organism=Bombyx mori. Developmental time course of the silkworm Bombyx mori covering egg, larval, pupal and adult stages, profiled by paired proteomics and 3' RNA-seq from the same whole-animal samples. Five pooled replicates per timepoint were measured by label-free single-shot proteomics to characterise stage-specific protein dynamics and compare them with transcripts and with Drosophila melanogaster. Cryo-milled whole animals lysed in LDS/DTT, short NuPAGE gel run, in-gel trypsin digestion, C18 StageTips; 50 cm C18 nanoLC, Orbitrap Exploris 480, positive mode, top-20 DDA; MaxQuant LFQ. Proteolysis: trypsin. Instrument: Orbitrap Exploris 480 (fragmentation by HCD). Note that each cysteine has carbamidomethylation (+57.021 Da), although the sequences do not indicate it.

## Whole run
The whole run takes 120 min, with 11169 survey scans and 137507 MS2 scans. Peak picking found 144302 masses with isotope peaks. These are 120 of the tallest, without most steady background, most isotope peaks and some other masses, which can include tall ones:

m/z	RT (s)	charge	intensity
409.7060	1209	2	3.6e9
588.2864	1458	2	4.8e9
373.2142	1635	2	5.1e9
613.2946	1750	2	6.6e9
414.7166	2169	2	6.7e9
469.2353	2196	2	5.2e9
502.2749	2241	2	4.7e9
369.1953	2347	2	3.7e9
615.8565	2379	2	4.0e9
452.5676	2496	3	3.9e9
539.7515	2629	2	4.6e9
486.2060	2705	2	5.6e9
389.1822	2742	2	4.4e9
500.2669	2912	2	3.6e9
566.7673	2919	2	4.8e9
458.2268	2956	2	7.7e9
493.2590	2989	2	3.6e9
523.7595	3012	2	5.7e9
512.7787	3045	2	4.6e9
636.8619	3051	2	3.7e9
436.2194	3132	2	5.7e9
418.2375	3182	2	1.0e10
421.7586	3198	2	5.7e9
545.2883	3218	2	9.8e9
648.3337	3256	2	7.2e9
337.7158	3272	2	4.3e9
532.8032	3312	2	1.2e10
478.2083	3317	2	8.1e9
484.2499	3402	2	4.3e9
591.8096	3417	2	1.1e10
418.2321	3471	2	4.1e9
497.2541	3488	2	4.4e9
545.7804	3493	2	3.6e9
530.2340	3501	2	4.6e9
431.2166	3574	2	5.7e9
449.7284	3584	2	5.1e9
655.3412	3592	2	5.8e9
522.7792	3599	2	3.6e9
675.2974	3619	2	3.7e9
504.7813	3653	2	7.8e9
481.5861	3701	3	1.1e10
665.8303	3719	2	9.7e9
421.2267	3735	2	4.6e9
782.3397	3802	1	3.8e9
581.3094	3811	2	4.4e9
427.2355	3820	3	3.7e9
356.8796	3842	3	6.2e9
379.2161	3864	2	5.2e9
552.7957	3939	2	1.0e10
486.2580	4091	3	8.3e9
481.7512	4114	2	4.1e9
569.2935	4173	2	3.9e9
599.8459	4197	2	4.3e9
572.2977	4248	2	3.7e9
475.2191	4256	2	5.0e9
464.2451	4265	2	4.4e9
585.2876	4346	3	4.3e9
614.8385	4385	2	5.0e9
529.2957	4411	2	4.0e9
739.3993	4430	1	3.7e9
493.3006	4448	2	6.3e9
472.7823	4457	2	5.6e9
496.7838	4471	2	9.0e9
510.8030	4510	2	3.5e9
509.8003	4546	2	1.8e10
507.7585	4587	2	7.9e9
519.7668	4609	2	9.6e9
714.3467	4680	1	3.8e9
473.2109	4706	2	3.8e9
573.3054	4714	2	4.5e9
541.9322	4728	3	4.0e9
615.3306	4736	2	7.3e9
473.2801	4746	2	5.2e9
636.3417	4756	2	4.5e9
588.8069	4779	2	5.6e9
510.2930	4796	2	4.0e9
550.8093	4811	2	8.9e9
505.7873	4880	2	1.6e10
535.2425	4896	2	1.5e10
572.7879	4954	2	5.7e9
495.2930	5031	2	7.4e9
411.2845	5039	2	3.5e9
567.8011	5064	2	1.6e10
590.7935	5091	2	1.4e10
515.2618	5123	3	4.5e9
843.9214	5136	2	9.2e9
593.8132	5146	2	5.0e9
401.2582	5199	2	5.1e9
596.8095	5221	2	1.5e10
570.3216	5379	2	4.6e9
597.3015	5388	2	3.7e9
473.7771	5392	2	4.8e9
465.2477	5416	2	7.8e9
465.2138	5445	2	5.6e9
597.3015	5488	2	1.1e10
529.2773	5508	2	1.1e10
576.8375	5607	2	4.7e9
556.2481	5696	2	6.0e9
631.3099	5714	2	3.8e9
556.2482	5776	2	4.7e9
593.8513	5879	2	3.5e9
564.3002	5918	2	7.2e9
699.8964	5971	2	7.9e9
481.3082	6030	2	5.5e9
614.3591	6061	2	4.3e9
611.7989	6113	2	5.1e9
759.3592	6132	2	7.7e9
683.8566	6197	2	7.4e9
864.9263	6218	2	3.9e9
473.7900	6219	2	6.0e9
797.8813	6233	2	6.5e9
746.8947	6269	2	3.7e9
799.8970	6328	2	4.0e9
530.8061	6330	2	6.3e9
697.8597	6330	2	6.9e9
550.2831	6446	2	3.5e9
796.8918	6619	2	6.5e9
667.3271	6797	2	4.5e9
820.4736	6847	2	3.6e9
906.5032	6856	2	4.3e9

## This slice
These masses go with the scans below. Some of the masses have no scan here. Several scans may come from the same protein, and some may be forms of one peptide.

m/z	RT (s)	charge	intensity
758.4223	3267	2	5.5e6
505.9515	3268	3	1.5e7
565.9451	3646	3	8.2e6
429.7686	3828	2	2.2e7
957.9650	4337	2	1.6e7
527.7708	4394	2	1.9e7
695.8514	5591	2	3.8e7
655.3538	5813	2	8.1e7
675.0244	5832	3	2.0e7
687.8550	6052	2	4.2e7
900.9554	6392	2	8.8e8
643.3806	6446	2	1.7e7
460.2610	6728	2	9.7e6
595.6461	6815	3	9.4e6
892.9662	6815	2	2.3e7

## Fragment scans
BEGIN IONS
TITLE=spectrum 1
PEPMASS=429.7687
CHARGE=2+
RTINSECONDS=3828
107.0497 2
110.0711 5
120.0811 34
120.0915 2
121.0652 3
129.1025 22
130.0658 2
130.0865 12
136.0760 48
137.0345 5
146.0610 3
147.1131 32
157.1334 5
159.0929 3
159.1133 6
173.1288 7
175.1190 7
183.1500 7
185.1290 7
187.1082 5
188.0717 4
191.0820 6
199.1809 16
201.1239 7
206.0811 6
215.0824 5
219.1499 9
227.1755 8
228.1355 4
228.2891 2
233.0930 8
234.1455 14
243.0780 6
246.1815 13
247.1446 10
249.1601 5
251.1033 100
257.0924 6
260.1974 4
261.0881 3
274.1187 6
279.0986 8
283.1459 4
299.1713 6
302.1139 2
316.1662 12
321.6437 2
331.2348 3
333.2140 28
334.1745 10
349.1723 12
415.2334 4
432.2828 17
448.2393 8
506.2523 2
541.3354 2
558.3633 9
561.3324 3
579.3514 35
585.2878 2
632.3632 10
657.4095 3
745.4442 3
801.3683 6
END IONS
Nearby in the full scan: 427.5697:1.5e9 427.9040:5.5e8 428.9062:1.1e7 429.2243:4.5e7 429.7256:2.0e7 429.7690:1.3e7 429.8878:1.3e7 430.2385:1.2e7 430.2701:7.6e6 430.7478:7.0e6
Ions assigned: 129.10 -> y1-H2O, 130.09 -> y1-NH3, 147.11 -> y1, 199.18 -> a2, 227.18 -> b2, 234.15 -> y2, 349.17 -> y3, 448.24 -> y4, 632.36 -> y6, 745.44 -> y7
Ranked matches:
- ILALVN[Deamidated]SK, 0.99
Protein: RNA helicase (A0A8R1WLU6)

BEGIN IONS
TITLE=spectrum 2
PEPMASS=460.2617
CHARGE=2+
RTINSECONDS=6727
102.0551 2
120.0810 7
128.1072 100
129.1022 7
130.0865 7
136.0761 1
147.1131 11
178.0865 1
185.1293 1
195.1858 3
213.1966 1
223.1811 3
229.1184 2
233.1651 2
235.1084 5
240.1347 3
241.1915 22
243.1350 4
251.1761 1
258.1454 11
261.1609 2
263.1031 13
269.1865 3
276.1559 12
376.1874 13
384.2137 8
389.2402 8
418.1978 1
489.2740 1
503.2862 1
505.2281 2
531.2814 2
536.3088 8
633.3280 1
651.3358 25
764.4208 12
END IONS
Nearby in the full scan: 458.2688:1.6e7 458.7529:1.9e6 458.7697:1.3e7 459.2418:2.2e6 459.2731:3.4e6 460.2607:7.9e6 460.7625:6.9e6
Ions assigned: 102.06 -> imm E, 120.08 -> imm F, 128.11 -> a1, 129.10 -> y1-H2O, 130.09 -> y1-NH3, 147.11 -> y1, 229.12 -> int ID, 233.17 -> int FL-CO, 235.11 -> int DF-CO, 241.19 -> a2, 243.14 -> int LE, 251.18 -> b2-H2O, 258.15 -> y2-H2O, 261.16 -> int FL, 263.10 -> int DF, 269.19 -> b2, 276.16 -> y2, 376.19 -> int IDF, 384.21 -> b3, 389.24 -> y3, 489.27 -> int IDFL, 503.29 -> a4, 505.23 -> int DFLE, 531.28 -> b4, 536.31 -> y4, 633.33 -> y5-H2O, 651.34 -> y5, 764.42 -> y6
Ranked matches:
- [Acetyl]-LIDFLEK, 0.85
- anything else, 0.15
Protein: RNA helicase (A0A8R2HLW7)

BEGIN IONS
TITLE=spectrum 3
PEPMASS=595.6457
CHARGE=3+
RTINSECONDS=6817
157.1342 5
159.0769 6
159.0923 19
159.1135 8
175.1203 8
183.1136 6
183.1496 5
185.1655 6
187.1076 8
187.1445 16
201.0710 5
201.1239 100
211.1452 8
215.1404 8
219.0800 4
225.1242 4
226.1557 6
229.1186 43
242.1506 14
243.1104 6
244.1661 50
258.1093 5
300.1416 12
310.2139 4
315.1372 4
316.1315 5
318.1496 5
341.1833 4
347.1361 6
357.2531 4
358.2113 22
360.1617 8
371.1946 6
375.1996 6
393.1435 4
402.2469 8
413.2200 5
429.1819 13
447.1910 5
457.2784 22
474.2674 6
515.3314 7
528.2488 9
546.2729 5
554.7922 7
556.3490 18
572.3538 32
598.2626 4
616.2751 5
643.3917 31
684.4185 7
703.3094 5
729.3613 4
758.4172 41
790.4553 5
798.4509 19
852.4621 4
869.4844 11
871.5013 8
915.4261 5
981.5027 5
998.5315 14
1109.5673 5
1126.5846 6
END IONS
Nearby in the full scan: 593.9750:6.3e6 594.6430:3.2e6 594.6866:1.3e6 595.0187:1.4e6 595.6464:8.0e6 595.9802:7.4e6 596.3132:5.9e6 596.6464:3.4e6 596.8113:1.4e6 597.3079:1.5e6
Ions assigned: 159.11 -> int SV-CO, 187.11 -> int SV, 201.07 -> int MS-H2O, 201.12 -> a2, 219.08 -> int MS, 226.16 -> y2-H2O, 229.12 -> b2, 242.15 -> int LQ, 243.11 -> int NQ, 244.17 -> y2, 258.11 -> int QE, 318.15 -> int MSV, 341.18 -> y3-NH3, 358.21 -> y3, 360.16 -> b3, 371.19 -> int LQE, 429.18 -> b4-H2O, 447.19 -> b4, 457.28 -> y4, 528.25 -> b5-H2O, 554.79 -> y10-H2O++, 556.35 -> y5, 798.45 -> y7, 852.46 -> y8-NH3, 869.48 -> y8, 981.50 -> y9-NH3, 998.53 -> y9, 1109.57 -> y10-NH3, 1126.58 -> y10
Ranked matches:
- DLMSVLQEANQVVNPK, 0.99
Protein: RNA helicase (A0A8R2HLW7)

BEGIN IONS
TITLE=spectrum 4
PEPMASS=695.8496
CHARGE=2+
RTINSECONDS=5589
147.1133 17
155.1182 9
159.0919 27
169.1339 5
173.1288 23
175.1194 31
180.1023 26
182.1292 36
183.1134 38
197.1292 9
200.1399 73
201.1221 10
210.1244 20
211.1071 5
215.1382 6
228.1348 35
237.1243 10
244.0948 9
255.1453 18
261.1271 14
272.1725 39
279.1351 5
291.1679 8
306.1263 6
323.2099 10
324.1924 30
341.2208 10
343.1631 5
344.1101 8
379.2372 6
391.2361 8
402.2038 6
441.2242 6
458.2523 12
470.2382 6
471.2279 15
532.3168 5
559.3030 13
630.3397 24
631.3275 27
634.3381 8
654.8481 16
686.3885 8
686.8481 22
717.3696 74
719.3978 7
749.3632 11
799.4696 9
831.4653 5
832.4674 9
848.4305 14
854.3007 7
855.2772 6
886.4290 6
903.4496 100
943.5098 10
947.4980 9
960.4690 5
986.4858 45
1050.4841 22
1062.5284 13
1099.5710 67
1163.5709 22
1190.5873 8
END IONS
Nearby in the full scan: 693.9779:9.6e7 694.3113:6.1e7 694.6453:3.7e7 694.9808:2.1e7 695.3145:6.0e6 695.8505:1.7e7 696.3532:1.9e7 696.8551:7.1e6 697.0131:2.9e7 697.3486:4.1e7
Ions assigned: 159.09 -> imm W, 175.12 -> y1, 200.14 -> a2, 210.12 -> b2-H2O, 211.11 -> b2-NH3, 228.13 -> b2, 255.15 -> y2-NH3, 261.13 -> int LM[Oxidation], 272.17 -> y2, 323.21 -> b3-H2O, 324.19 -> b3-NH3, 341.22 -> b3, 441.22 -> y3-NH3, 458.25 -> y3, 471.23 -> b4-NH3, 559.30 -> y4, 630.34 -> y5, 686.85 -> prec-H2O++, 717.37 -> y6, 886.43 -> y7-NH3, 903.45 -> y7, 986.49 -> y8-CH4SO, 1050.48 -> y8, 1099.57 -> y9-CH4SO, 1163.57 -> y9
Ranked matches:
- QVLM[Oxidation]WSATWPR, 0.99
Protein: RNA helicase (A0A8R2HLW7)

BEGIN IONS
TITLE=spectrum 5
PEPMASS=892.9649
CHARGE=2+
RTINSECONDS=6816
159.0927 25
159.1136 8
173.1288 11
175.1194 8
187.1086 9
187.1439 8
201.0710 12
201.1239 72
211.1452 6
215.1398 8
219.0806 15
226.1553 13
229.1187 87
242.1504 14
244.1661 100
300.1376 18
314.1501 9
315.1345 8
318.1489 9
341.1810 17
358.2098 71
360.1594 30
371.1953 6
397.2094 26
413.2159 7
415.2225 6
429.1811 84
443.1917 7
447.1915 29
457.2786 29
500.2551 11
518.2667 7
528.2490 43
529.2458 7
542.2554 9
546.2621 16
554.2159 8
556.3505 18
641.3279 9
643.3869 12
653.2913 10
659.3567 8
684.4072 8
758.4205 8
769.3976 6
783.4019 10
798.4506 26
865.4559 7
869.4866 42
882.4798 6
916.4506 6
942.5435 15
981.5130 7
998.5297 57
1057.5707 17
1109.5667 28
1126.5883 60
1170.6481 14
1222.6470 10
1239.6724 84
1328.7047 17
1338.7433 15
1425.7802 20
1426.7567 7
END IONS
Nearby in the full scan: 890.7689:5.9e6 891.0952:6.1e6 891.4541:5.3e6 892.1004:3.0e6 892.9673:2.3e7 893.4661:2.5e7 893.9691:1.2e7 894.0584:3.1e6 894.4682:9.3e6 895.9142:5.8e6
The same neutral mass as scan 3, in a different charge state and at about the same time. The peaks in common include that scan's y2, y3, y4, y5, y7, y8, y9 and y10.
Ions assigned: 159.11 -> int SV-CO, 187.11 -> int SV, 201.07 -> int MS-H2O, 201.12 -> a2, 219.08 -> int MS, 226.16 -> y2-H2O, 229.12 -> b2, 242.15 -> int LQ, 244.17 -> y2, 300.14 -> int MSV-H2O, 318.15 -> int MSV, 341.18 -> y3-NH3, 358.21 -> y3, 360.16 -> b3, 371.20 -> int LQE, 413.22 -> int ANQV, 429.18 -> b4-H2O, 443.19 -> int QEAN, 447.19 -> b4, 457.28 -> y4, 518.27 -> a5, 528.25 -> b5-H2O, 546.26 -> b5, 556.35 -> y5, 684.41 -> y6, 769.40 -> b7-H2O, 798.45 -> y7, 869.49 -> y8, 916.45 -> b8, 998.53 -> y9, 1109.57 -> y10-NH3, 1126.59 -> y10, 1222.65 -> y11-NH3, 1239.67 -> y11, 1338.74 -> y12, 1425.78 -> y13
Ranked matches:
- DLMSVLQEANQVVNPK, 0.99
Protein: RNA helicase (A0A8R2HLW7)

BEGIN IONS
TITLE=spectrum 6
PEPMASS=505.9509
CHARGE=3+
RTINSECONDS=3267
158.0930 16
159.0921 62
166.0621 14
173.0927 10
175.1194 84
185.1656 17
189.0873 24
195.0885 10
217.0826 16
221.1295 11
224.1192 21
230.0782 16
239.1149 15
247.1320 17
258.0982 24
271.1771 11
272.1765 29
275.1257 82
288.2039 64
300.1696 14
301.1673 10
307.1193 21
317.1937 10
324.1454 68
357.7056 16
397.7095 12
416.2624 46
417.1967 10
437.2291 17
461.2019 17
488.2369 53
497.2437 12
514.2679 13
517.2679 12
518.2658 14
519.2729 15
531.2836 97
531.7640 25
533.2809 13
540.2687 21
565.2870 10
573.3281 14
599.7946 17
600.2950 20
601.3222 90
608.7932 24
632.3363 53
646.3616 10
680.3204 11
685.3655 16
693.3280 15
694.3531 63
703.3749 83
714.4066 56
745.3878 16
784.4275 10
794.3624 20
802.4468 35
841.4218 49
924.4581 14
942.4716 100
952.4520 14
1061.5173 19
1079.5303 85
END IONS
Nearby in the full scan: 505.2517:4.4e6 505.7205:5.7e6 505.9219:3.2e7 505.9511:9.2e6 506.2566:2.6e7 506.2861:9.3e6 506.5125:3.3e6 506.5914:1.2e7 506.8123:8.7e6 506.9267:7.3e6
Ions assigned: 158.09 -> y1-NH3, 173.09 -> int AT, 175.12 -> y1, 189.09 -> int TD-CO, 217.08 -> int TD, 247.13 -> a2, 275.13 -> b2, 300.17 -> y3-NH3, 301.17 -> b6++, 317.19 -> y3, 357.71 -> b7++, 416.26 -> y4, 417.20 -> b4, 488.24 -> b5, 514.27 -> y5-NH3, 573.33 -> a6, 601.32 -> b6, 632.34 -> y6, 685.37 -> y7-H2O, 703.37 -> y7, 714.41 -> b7, 784.43 -> y8-H2O, 802.45 -> y8
Ranked matches:
- HHAAAILVATDVAAR, 0.99
Protein: RNA helicase (A0A8R2HLW7)

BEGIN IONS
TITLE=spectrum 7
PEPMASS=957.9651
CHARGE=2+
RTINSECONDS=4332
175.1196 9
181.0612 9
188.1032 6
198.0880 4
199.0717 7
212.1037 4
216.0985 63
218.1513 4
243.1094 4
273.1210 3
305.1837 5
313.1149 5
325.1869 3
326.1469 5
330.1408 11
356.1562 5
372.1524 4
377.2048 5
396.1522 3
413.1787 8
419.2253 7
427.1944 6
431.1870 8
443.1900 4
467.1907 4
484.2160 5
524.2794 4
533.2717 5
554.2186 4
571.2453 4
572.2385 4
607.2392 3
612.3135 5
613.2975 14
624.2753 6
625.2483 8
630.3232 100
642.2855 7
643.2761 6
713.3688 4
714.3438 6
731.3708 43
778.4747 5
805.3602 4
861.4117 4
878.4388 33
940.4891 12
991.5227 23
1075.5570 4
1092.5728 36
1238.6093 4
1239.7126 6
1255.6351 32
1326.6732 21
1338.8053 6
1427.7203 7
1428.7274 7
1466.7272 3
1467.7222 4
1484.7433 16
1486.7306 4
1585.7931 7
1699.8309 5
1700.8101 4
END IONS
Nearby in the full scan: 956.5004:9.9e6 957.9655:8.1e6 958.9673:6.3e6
Ions assigned: 188.10 -> a2, 198.09 -> b2-H2O, 199.07 -> b2-NH3, 212.10 -> int PN, 216.10 -> b2, 218.15 -> y2, 243.11 -> int QN, 273.12 -> int NTG, 305.18 -> y3, 313.11 -> b3-NH3, 326.15 -> int PNN, 330.14 -> b3, 413.18 -> b4-H2O, 419.23 -> y4, 427.19 -> int TPNN, 431.19 -> b4, 484.22 -> int PNNSA, 533.27 -> y5, 571.25 -> b6-H2O, 572.24 -> b6-NH3, 612.31 -> y6-H2O, 613.30 -> y6-NH3, 630.32 -> y6, 642.29 -> b7-H2O, 643.28 -> b7-NH3, 714.34 -> y7-NH3, 731.37 -> y7, 861.41 -> y8-NH3, 878.44 -> y8, 991.52 -> y9, 1092.57 -> y10, 1238.61 -> y11-NH3, 1255.64 -> y11, 1326.67 -> y12, 1427.72 -> y13, 1428.73 -> y13 13C, 1466.73 -> y14-H2O, 1467.72 -> y14-NH3, 1484.74 -> y14, 1585.79 -> y15, 1699.83 -> y16
Ranked matches:
- SQNTGTAYTLFTPNNSAK, 0.99
Protein: RNA helicase (A0A8R2HLW7)

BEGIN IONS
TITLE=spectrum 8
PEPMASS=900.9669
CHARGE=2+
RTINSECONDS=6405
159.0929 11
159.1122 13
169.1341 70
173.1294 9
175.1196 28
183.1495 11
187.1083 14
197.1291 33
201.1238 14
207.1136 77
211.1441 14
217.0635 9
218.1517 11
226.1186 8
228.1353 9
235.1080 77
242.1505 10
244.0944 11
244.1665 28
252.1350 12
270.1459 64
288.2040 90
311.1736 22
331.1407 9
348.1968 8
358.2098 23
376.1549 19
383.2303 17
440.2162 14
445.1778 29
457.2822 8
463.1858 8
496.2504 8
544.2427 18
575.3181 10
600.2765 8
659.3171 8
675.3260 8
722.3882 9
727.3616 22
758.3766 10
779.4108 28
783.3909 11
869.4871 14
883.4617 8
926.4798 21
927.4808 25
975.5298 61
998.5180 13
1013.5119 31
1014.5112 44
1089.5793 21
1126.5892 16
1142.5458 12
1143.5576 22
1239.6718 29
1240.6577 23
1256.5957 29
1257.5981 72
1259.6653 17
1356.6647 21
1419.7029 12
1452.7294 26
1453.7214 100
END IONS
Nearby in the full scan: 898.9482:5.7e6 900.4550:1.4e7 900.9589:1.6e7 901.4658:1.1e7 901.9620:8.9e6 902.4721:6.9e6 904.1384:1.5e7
Against scan 3, the neutral mass is about 16.00 Da heavier. Recurring here: that scan's y2, y3, y4, y8 and y10. Moved by the same mass: that scan's b4 to 463.19.
Ions assigned: 201.12 -> a2, 244.17 -> y2, 358.21 -> y3, 376.15 -> b3, 445.18 -> b4-H2O, 457.28 -> y4, 463.19 -> b4, 544.24 -> b5-H2O, 869.49 -> y8, 1126.59 -> y10, 1239.67 -> y11
Ranked matches:
- DLM[Oxidation]SVLQEANQVVNPK, 0.90
Protein: RNA helicase (A0A8R2HLW7)
Another precursor seems to contribute: AYLPVNESFGFTADLR, charge 2, m/z 900.46; its peaks: 175.12 -> y1, 235.11 -> b2, 288.20 -> y2, 575.32 -> y5, 722.39 -> y6, 779.41 -> y7, 926.48 -> y8, 1013.51 -> y9, 1142.55 -> y10, 1256.60 -> y11

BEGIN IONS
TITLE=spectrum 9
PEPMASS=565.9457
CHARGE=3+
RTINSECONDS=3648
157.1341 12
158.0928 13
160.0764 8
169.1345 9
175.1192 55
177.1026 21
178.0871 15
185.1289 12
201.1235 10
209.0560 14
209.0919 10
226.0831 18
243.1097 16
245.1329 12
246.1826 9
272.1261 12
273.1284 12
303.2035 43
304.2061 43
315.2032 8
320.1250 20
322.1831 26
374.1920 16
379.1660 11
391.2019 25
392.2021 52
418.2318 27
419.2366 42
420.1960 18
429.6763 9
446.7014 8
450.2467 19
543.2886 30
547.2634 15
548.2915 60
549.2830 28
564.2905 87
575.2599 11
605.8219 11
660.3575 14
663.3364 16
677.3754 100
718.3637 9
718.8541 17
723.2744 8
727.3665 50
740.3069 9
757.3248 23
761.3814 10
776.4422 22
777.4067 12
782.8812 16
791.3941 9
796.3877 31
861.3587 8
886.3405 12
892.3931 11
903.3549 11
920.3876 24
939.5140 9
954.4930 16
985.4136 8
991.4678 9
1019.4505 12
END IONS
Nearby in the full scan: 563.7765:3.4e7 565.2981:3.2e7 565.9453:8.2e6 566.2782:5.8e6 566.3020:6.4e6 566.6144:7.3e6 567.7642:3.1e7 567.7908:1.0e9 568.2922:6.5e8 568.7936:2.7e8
Ions assigned: 158.09 -> y1-NH3, 175.12 -> y1, 226.08 -> b2-NH3, 243.11 -> b2, 379.17 -> b6++, 450.25 -> y3, 547.26 -> y4-NH3, 564.29 -> y4, 605.82 -> y9++, 663.34 -> y10++, 677.38 -> y5, 718.36 -> y11-H2O++, 718.85 -> y11-NH3++, 727.37 -> y11++, 757.32 -> b6, 776.44 -> y6, 782.88 -> y12-NH3++, 791.39 -> y12++, 892.39 -> a7, 903.35 -> b7-NH3, 920.39 -> b7, 939.51 -> y7, 991.47 -> a8, 1019.45 -> b8
Ranked matches:
- NQQDRDYVLNQFR, 0.99
Protein: RNA helicase (A0A8R2HLW7)

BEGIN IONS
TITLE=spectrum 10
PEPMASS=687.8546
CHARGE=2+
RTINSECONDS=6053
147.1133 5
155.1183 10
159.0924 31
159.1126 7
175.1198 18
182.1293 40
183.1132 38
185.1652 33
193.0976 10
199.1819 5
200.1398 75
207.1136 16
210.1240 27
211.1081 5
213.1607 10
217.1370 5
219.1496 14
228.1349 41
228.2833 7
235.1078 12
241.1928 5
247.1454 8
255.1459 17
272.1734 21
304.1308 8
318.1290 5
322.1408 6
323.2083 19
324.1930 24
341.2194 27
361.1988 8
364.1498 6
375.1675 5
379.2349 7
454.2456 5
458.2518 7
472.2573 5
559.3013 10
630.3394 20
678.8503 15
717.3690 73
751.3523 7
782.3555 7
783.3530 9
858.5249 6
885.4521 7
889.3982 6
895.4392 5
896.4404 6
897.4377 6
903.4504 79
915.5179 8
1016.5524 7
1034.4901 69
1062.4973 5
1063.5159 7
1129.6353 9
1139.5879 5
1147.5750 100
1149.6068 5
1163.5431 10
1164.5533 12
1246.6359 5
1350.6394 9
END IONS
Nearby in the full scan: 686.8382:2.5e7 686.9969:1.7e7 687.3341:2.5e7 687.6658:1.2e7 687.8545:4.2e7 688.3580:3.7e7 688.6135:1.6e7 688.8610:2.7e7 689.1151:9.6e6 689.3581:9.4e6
Compared with scan 4, this peptide measures about 15.99 Da lighter. The peaks in common include scan 4's b3, y1, y2, y3, y4, y5, y6 and y7. Shifted by that mass: that scan's y8 to 1034.49, y9 to 1147.58.
Ions assigned: 159.09 -> imm W, 175.12 -> y1, 185.17 -> int VL-CO, 200.14 -> a2, 210.12 -> b2-H2O, 211.11 -> b2-NH3, 213.16 -> int VL, 228.13 -> b2, 255.15 -> y2-NH3, 272.17 -> y2, 318.13 -> int MW, 323.21 -> b3-H2O, 324.19 -> b3-NH3, 341.22 -> b3, 454.25 -> b4-H2O, 458.25 -> y3, 472.26 -> b4, 559.30 -> y4, 630.34 -> y5, 678.85 -> prec-H2O++, 717.37 -> y6, 903.45 -> y7, 1034.49 -> y8, 1147.58 -> y9, 1246.64 -> y10
Ranked matches:
- QVLMWSATWPR, 0.99
Protein: RNA helicase (A0A8R2HLW7)

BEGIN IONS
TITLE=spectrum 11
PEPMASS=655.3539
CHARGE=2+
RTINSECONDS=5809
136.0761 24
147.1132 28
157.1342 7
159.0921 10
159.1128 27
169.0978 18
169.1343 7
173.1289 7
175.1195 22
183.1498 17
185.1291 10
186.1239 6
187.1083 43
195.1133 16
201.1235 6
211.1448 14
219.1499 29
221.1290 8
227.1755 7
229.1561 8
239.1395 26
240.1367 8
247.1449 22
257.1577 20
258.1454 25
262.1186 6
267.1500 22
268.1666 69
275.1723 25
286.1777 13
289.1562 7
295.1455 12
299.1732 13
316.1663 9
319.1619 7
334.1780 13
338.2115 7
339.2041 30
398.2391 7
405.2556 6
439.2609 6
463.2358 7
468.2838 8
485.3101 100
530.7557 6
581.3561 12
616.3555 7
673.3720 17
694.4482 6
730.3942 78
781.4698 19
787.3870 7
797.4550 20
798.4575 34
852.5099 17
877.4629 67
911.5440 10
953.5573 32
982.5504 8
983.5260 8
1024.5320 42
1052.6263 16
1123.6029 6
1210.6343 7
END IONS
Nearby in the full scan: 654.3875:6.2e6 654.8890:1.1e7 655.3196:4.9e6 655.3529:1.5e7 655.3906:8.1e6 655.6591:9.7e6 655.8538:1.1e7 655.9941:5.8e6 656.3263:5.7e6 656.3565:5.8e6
Ions assigned: 147.11 -> y1, 159.11 -> a2, 169.10 -> b2-H2O, 183.15 -> int PI-CO, 187.11 -> b2, 211.14 -> int PI, 219.15 -> int VF-CO, 247.14 -> int VF, 258.15 -> y2-NH3, 262.12 -> int FGG, 267.15 -> int FF-CO, 268.17 -> b3-H2O, 275.17 -> y2, 286.18 -> b3, 295.15 -> int FF, 316.17 -> int SVF-H2O, 334.18 -> int SVF, 339.20 -> int PIQ, 468.28 -> y4-NH3, 485.31 -> y4, 616.36 -> y5, 673.37 -> y6, 730.39 -> y7, 877.46 -> y8, 1024.53 -> y9, 1123.60 -> y10, 1210.63 -> y11
Ranked matches:
- VSVFFGGMPIQK, 0.99
Protein: RNA helicase (A0A8R1WLU6)

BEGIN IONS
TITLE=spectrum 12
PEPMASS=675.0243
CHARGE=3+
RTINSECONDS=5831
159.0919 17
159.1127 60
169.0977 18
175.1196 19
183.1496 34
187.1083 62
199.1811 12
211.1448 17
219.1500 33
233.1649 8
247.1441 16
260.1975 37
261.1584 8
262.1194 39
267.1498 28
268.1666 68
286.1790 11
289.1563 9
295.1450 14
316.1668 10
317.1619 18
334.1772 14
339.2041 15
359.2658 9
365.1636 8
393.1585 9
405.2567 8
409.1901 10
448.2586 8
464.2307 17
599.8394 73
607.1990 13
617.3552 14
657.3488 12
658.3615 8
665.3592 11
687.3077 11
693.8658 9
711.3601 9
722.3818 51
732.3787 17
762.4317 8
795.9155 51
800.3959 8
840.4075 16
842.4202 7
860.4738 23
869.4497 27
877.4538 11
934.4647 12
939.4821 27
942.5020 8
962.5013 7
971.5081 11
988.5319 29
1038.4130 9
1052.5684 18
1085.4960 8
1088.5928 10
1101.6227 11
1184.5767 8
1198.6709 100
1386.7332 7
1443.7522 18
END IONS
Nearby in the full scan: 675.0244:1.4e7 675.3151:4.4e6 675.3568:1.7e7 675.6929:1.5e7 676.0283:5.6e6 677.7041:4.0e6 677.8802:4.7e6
Compared with scan 11, the neutral mass is about 713.36 Da heavier. The peaks in common include scan 11's b2 and b3. Shifted by that mass: that scan's y1 to 860.47 (y7 here), y2 to 988.53 (y8 here), y4 to 1198.67 (y10 here), y6 to 1386.73 (y12 here), y7 to 1443.75 (y13 here).
Ions assigned: 159.11 -> a2, 169.10 -> b2-H2O, 183.15 -> int PI-CO, 187.11 -> b2, 211.14 -> int PI, 219.15 -> int VF-CO, 247.14 -> int VF, 260.20 -> y2, 262.12 -> int FGG, 267.15 -> int FF-CO, 268.17 -> b3-H2O, 286.18 -> b3, 295.15 -> int FF, 316.17 -> int SVF-H2O, 334.18 -> int SVF, 339.20 -> int PIQ, 359.27 -> y3, 393.16 -> int FGGM, 409.19 -> int FFGG, 599.84 -> y10++, 617.36 -> y5, 665.36 -> y11++, 693.87 -> y12++, 722.38 -> y13++, 732.38 -> y6, 795.92 -> y14++, 860.47 -> y7, 869.45 -> y15++, 962.50 -> y17++, 971.51 -> y8-NH3, 988.53 -> y8, 1101.62 -> y9, 1198.67 -> y10, 1386.73 -> y12, 1443.75 -> y13
Ranked matches:
- VSVFFGGMPIQKDEEVLK, 0.99
Protein: RNA helicase (A0A8R1WLU6)

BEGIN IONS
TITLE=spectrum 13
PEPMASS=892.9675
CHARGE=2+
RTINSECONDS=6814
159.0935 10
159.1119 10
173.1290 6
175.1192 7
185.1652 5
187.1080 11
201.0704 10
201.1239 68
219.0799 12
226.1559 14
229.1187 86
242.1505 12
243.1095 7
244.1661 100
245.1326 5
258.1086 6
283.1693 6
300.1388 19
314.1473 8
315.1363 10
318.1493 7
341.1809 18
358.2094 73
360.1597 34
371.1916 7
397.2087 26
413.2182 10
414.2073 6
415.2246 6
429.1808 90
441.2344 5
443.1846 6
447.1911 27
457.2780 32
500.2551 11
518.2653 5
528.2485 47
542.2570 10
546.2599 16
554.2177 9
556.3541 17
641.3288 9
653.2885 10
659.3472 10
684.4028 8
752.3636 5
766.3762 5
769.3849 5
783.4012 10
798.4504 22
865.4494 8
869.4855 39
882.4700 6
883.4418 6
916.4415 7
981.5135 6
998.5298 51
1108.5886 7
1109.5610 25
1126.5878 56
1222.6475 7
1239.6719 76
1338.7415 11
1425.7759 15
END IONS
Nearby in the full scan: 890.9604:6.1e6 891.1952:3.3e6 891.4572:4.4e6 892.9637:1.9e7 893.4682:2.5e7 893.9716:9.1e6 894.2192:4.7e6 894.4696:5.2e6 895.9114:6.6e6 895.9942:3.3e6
Same neutral mass as scan 3, in a different charge state and at about the same time. The peaks in common include scan 3's b4, y2, y3, y4, y7, y8, y9 and y10.
Ions assigned: 159.11 -> int SV-CO, 187.11 -> int SV, 201.07 -> int MS-H2O, 201.12 -> a2, 219.08 -> int MS, 226.16 -> y2-H2O, 229.12 -> b2, 242.15 -> int LQ, 243.11 -> int NQ, 244.17 -> y2, 245.13 -> int LM, 258.11 -> int QE, 300.14 -> int MSV-H2O, 314.15 -> int ANQ, 318.15 -> int MSV, 341.18 -> y3-NH3, 358.21 -> y3, 360.16 -> b3, 371.19 -> int LQE, 413.22 -> int ANQV, 429.18 -> b4-H2O, 447.19 -> b4, 457.28 -> y4, 518.27 -> a5, 528.25 -> b5-H2O, 546.26 -> b5, 641.33 -> b6-H2O, 659.35 -> b6, 684.40 -> y6, 798.45 -> y7, 869.49 -> y8, 916.44 -> b8, 998.53 -> y9, 1109.56 -> y10-NH3, 1126.59 -> y10, 1222.65 -> y11-NH3, 1239.67 -> y11, 1338.74 -> y12, 1425.78 -> y13
Ranked matches:
- DLMSVLQEANQVVNPK, 0.99
Protein: RNA helicase (A0A8R2HLW7)

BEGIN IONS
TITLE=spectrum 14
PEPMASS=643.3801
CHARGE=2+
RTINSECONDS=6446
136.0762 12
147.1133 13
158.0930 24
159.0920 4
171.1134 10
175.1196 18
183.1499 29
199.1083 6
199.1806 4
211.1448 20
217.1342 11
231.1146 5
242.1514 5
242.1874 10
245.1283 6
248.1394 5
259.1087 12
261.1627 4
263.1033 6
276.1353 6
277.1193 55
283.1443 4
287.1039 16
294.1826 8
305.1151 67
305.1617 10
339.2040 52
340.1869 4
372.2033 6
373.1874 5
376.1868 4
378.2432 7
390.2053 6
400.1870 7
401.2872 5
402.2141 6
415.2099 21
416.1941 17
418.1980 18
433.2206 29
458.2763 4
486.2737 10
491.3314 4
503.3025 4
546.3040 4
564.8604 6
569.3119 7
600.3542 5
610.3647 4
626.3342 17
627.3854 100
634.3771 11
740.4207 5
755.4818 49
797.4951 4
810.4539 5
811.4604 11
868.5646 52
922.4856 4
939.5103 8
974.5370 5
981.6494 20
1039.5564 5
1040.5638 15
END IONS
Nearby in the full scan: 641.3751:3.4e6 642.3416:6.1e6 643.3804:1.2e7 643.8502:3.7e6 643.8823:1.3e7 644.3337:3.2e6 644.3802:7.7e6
Ions assigned: 158.09 -> y1-NH3, 175.12 -> y1, 242.19 -> int LK, 261.16 -> int FL, 277.12 -> a2, 287.10 -> b2-H2O, 305.12 -> b2, 340.19 -> int PEI, 378.24 -> y6++, 390.21 -> a3, 400.19 -> b3-H2O, 401.29 -> y3, 418.20 -> b3, 491.33 -> y8++, 564.86 -> y9++, 610.36 -> y5-NH3, 627.39 -> y5, 634.38 -> prec-H2O++, 755.48 -> y6, 868.56 -> y7, 981.65 -> y8
Ranked matches:
- [Acetyl]-DFLLKPEILR, 0.55
- anything else, 0.45
Protein: RNA helicase (A0A8R1WLU6), if the peptide is right

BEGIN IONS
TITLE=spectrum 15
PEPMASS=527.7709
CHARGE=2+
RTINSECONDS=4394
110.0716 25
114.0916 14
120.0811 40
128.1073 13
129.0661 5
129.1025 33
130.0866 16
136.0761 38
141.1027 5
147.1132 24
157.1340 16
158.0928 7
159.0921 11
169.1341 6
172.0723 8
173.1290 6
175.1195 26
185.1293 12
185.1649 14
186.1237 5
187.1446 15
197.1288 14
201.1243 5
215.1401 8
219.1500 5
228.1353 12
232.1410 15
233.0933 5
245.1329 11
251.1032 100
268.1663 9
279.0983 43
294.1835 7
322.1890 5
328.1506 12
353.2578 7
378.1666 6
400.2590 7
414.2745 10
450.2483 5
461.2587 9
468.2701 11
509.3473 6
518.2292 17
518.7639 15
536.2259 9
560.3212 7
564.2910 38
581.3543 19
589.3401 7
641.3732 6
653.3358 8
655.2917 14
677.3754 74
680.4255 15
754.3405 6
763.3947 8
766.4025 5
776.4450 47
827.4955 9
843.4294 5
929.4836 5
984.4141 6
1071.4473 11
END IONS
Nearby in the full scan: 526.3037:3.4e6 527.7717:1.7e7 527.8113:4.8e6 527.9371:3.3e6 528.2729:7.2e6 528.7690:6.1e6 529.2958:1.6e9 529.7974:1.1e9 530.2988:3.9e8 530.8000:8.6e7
Relative to scan 9, the neutral mass is about 641.29 Da lighter. The peaks in common include scan 9's y1, y3, y4, y5 and y6. Moved by the same mass: scan 9's b7 to 279.10 (b2 here), b8 to 378.17 (b3 here).
Ions assigned: 120.08 -> imm F, 136.08 -> imm Y, 158.09 -> y1-NH3, 175.12 -> y1, 228.14 -> int LN, 251.10 -> a2, 279.10 -> b2, 322.19 -> y2, 378.17 -> b3, 450.25 -> y3, 518.76 -> prec-H2O++, 564.29 -> y4, 677.38 -> y5, 776.45 -> y6
Ranked matches:
- DYVLNQFR, 0.99
Protein: RNA helicase (A0A8R2HLW7)

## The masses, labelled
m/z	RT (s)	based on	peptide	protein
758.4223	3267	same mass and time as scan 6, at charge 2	HHAAAILVATDVAAR	RNA helicase (A0A8R2HLW7)
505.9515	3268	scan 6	HHAAAILVATDVAAR	RNA helicase (A0A8R2HLW7)
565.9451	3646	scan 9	NQQDRDYVLNQFR	RNA helicase (A0A8R2HLW7)
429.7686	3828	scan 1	ILALVN[Deamidated]SK	RNA helicase (A0A8R1WLU6)
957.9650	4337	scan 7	SQNTGTAYTLFTPNNSAK	RNA helicase (A0A8R2HLW7)
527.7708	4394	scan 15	DYVLNQFR	RNA helicase (A0A8R2HLW7)
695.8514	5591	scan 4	QVLM[Oxidation]WSATWPR	RNA helicase (A0A8R2HLW7)
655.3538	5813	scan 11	VSVFFGGMPIQK	RNA helicase (A0A8R1WLU6)
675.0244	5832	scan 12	VSVFFGGMPIQKDEEVLK	RNA helicase (A0A8R1WLU6)
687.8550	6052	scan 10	QVLMWSATWPR	RNA helicase (A0A8R2HLW7)
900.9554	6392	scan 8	DLM[Oxidation]SVLQEANQVVNPK	RNA helicase (A0A8R2HLW7)
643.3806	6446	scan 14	[Acetyl]-DFLLKPEILR (uncertain)	RNA helicase (A0A8R1WLU6), if the peptide is right
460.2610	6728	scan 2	[Acetyl]-LIDFLEK	RNA helicase (A0A8R2HLW7)
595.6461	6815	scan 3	DLMSVLQEANQVVNPK	RNA helicase (A0A8R2HLW7)
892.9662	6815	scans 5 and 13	DLMSVLQEANQVVNPK	RNA helicase (A0A8R2HLW7)

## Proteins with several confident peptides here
- Scans 1, 11 and 12: 3 peptides of RNA helicase (A0A8R1WLU6). These scans cover residues 143-160 and 174-181 of its 425 residues. Scan 14 may belong here too.
- Scans 2, 3, 4, 5, 6, 7, 8, 9, 10, 13 and 15: 7 peptides of RNA helicase (A0A8R2HLW7). These scans cover residues 294-300, 340-350, 442-469, 501-518 and 521-536 of its 641 residues.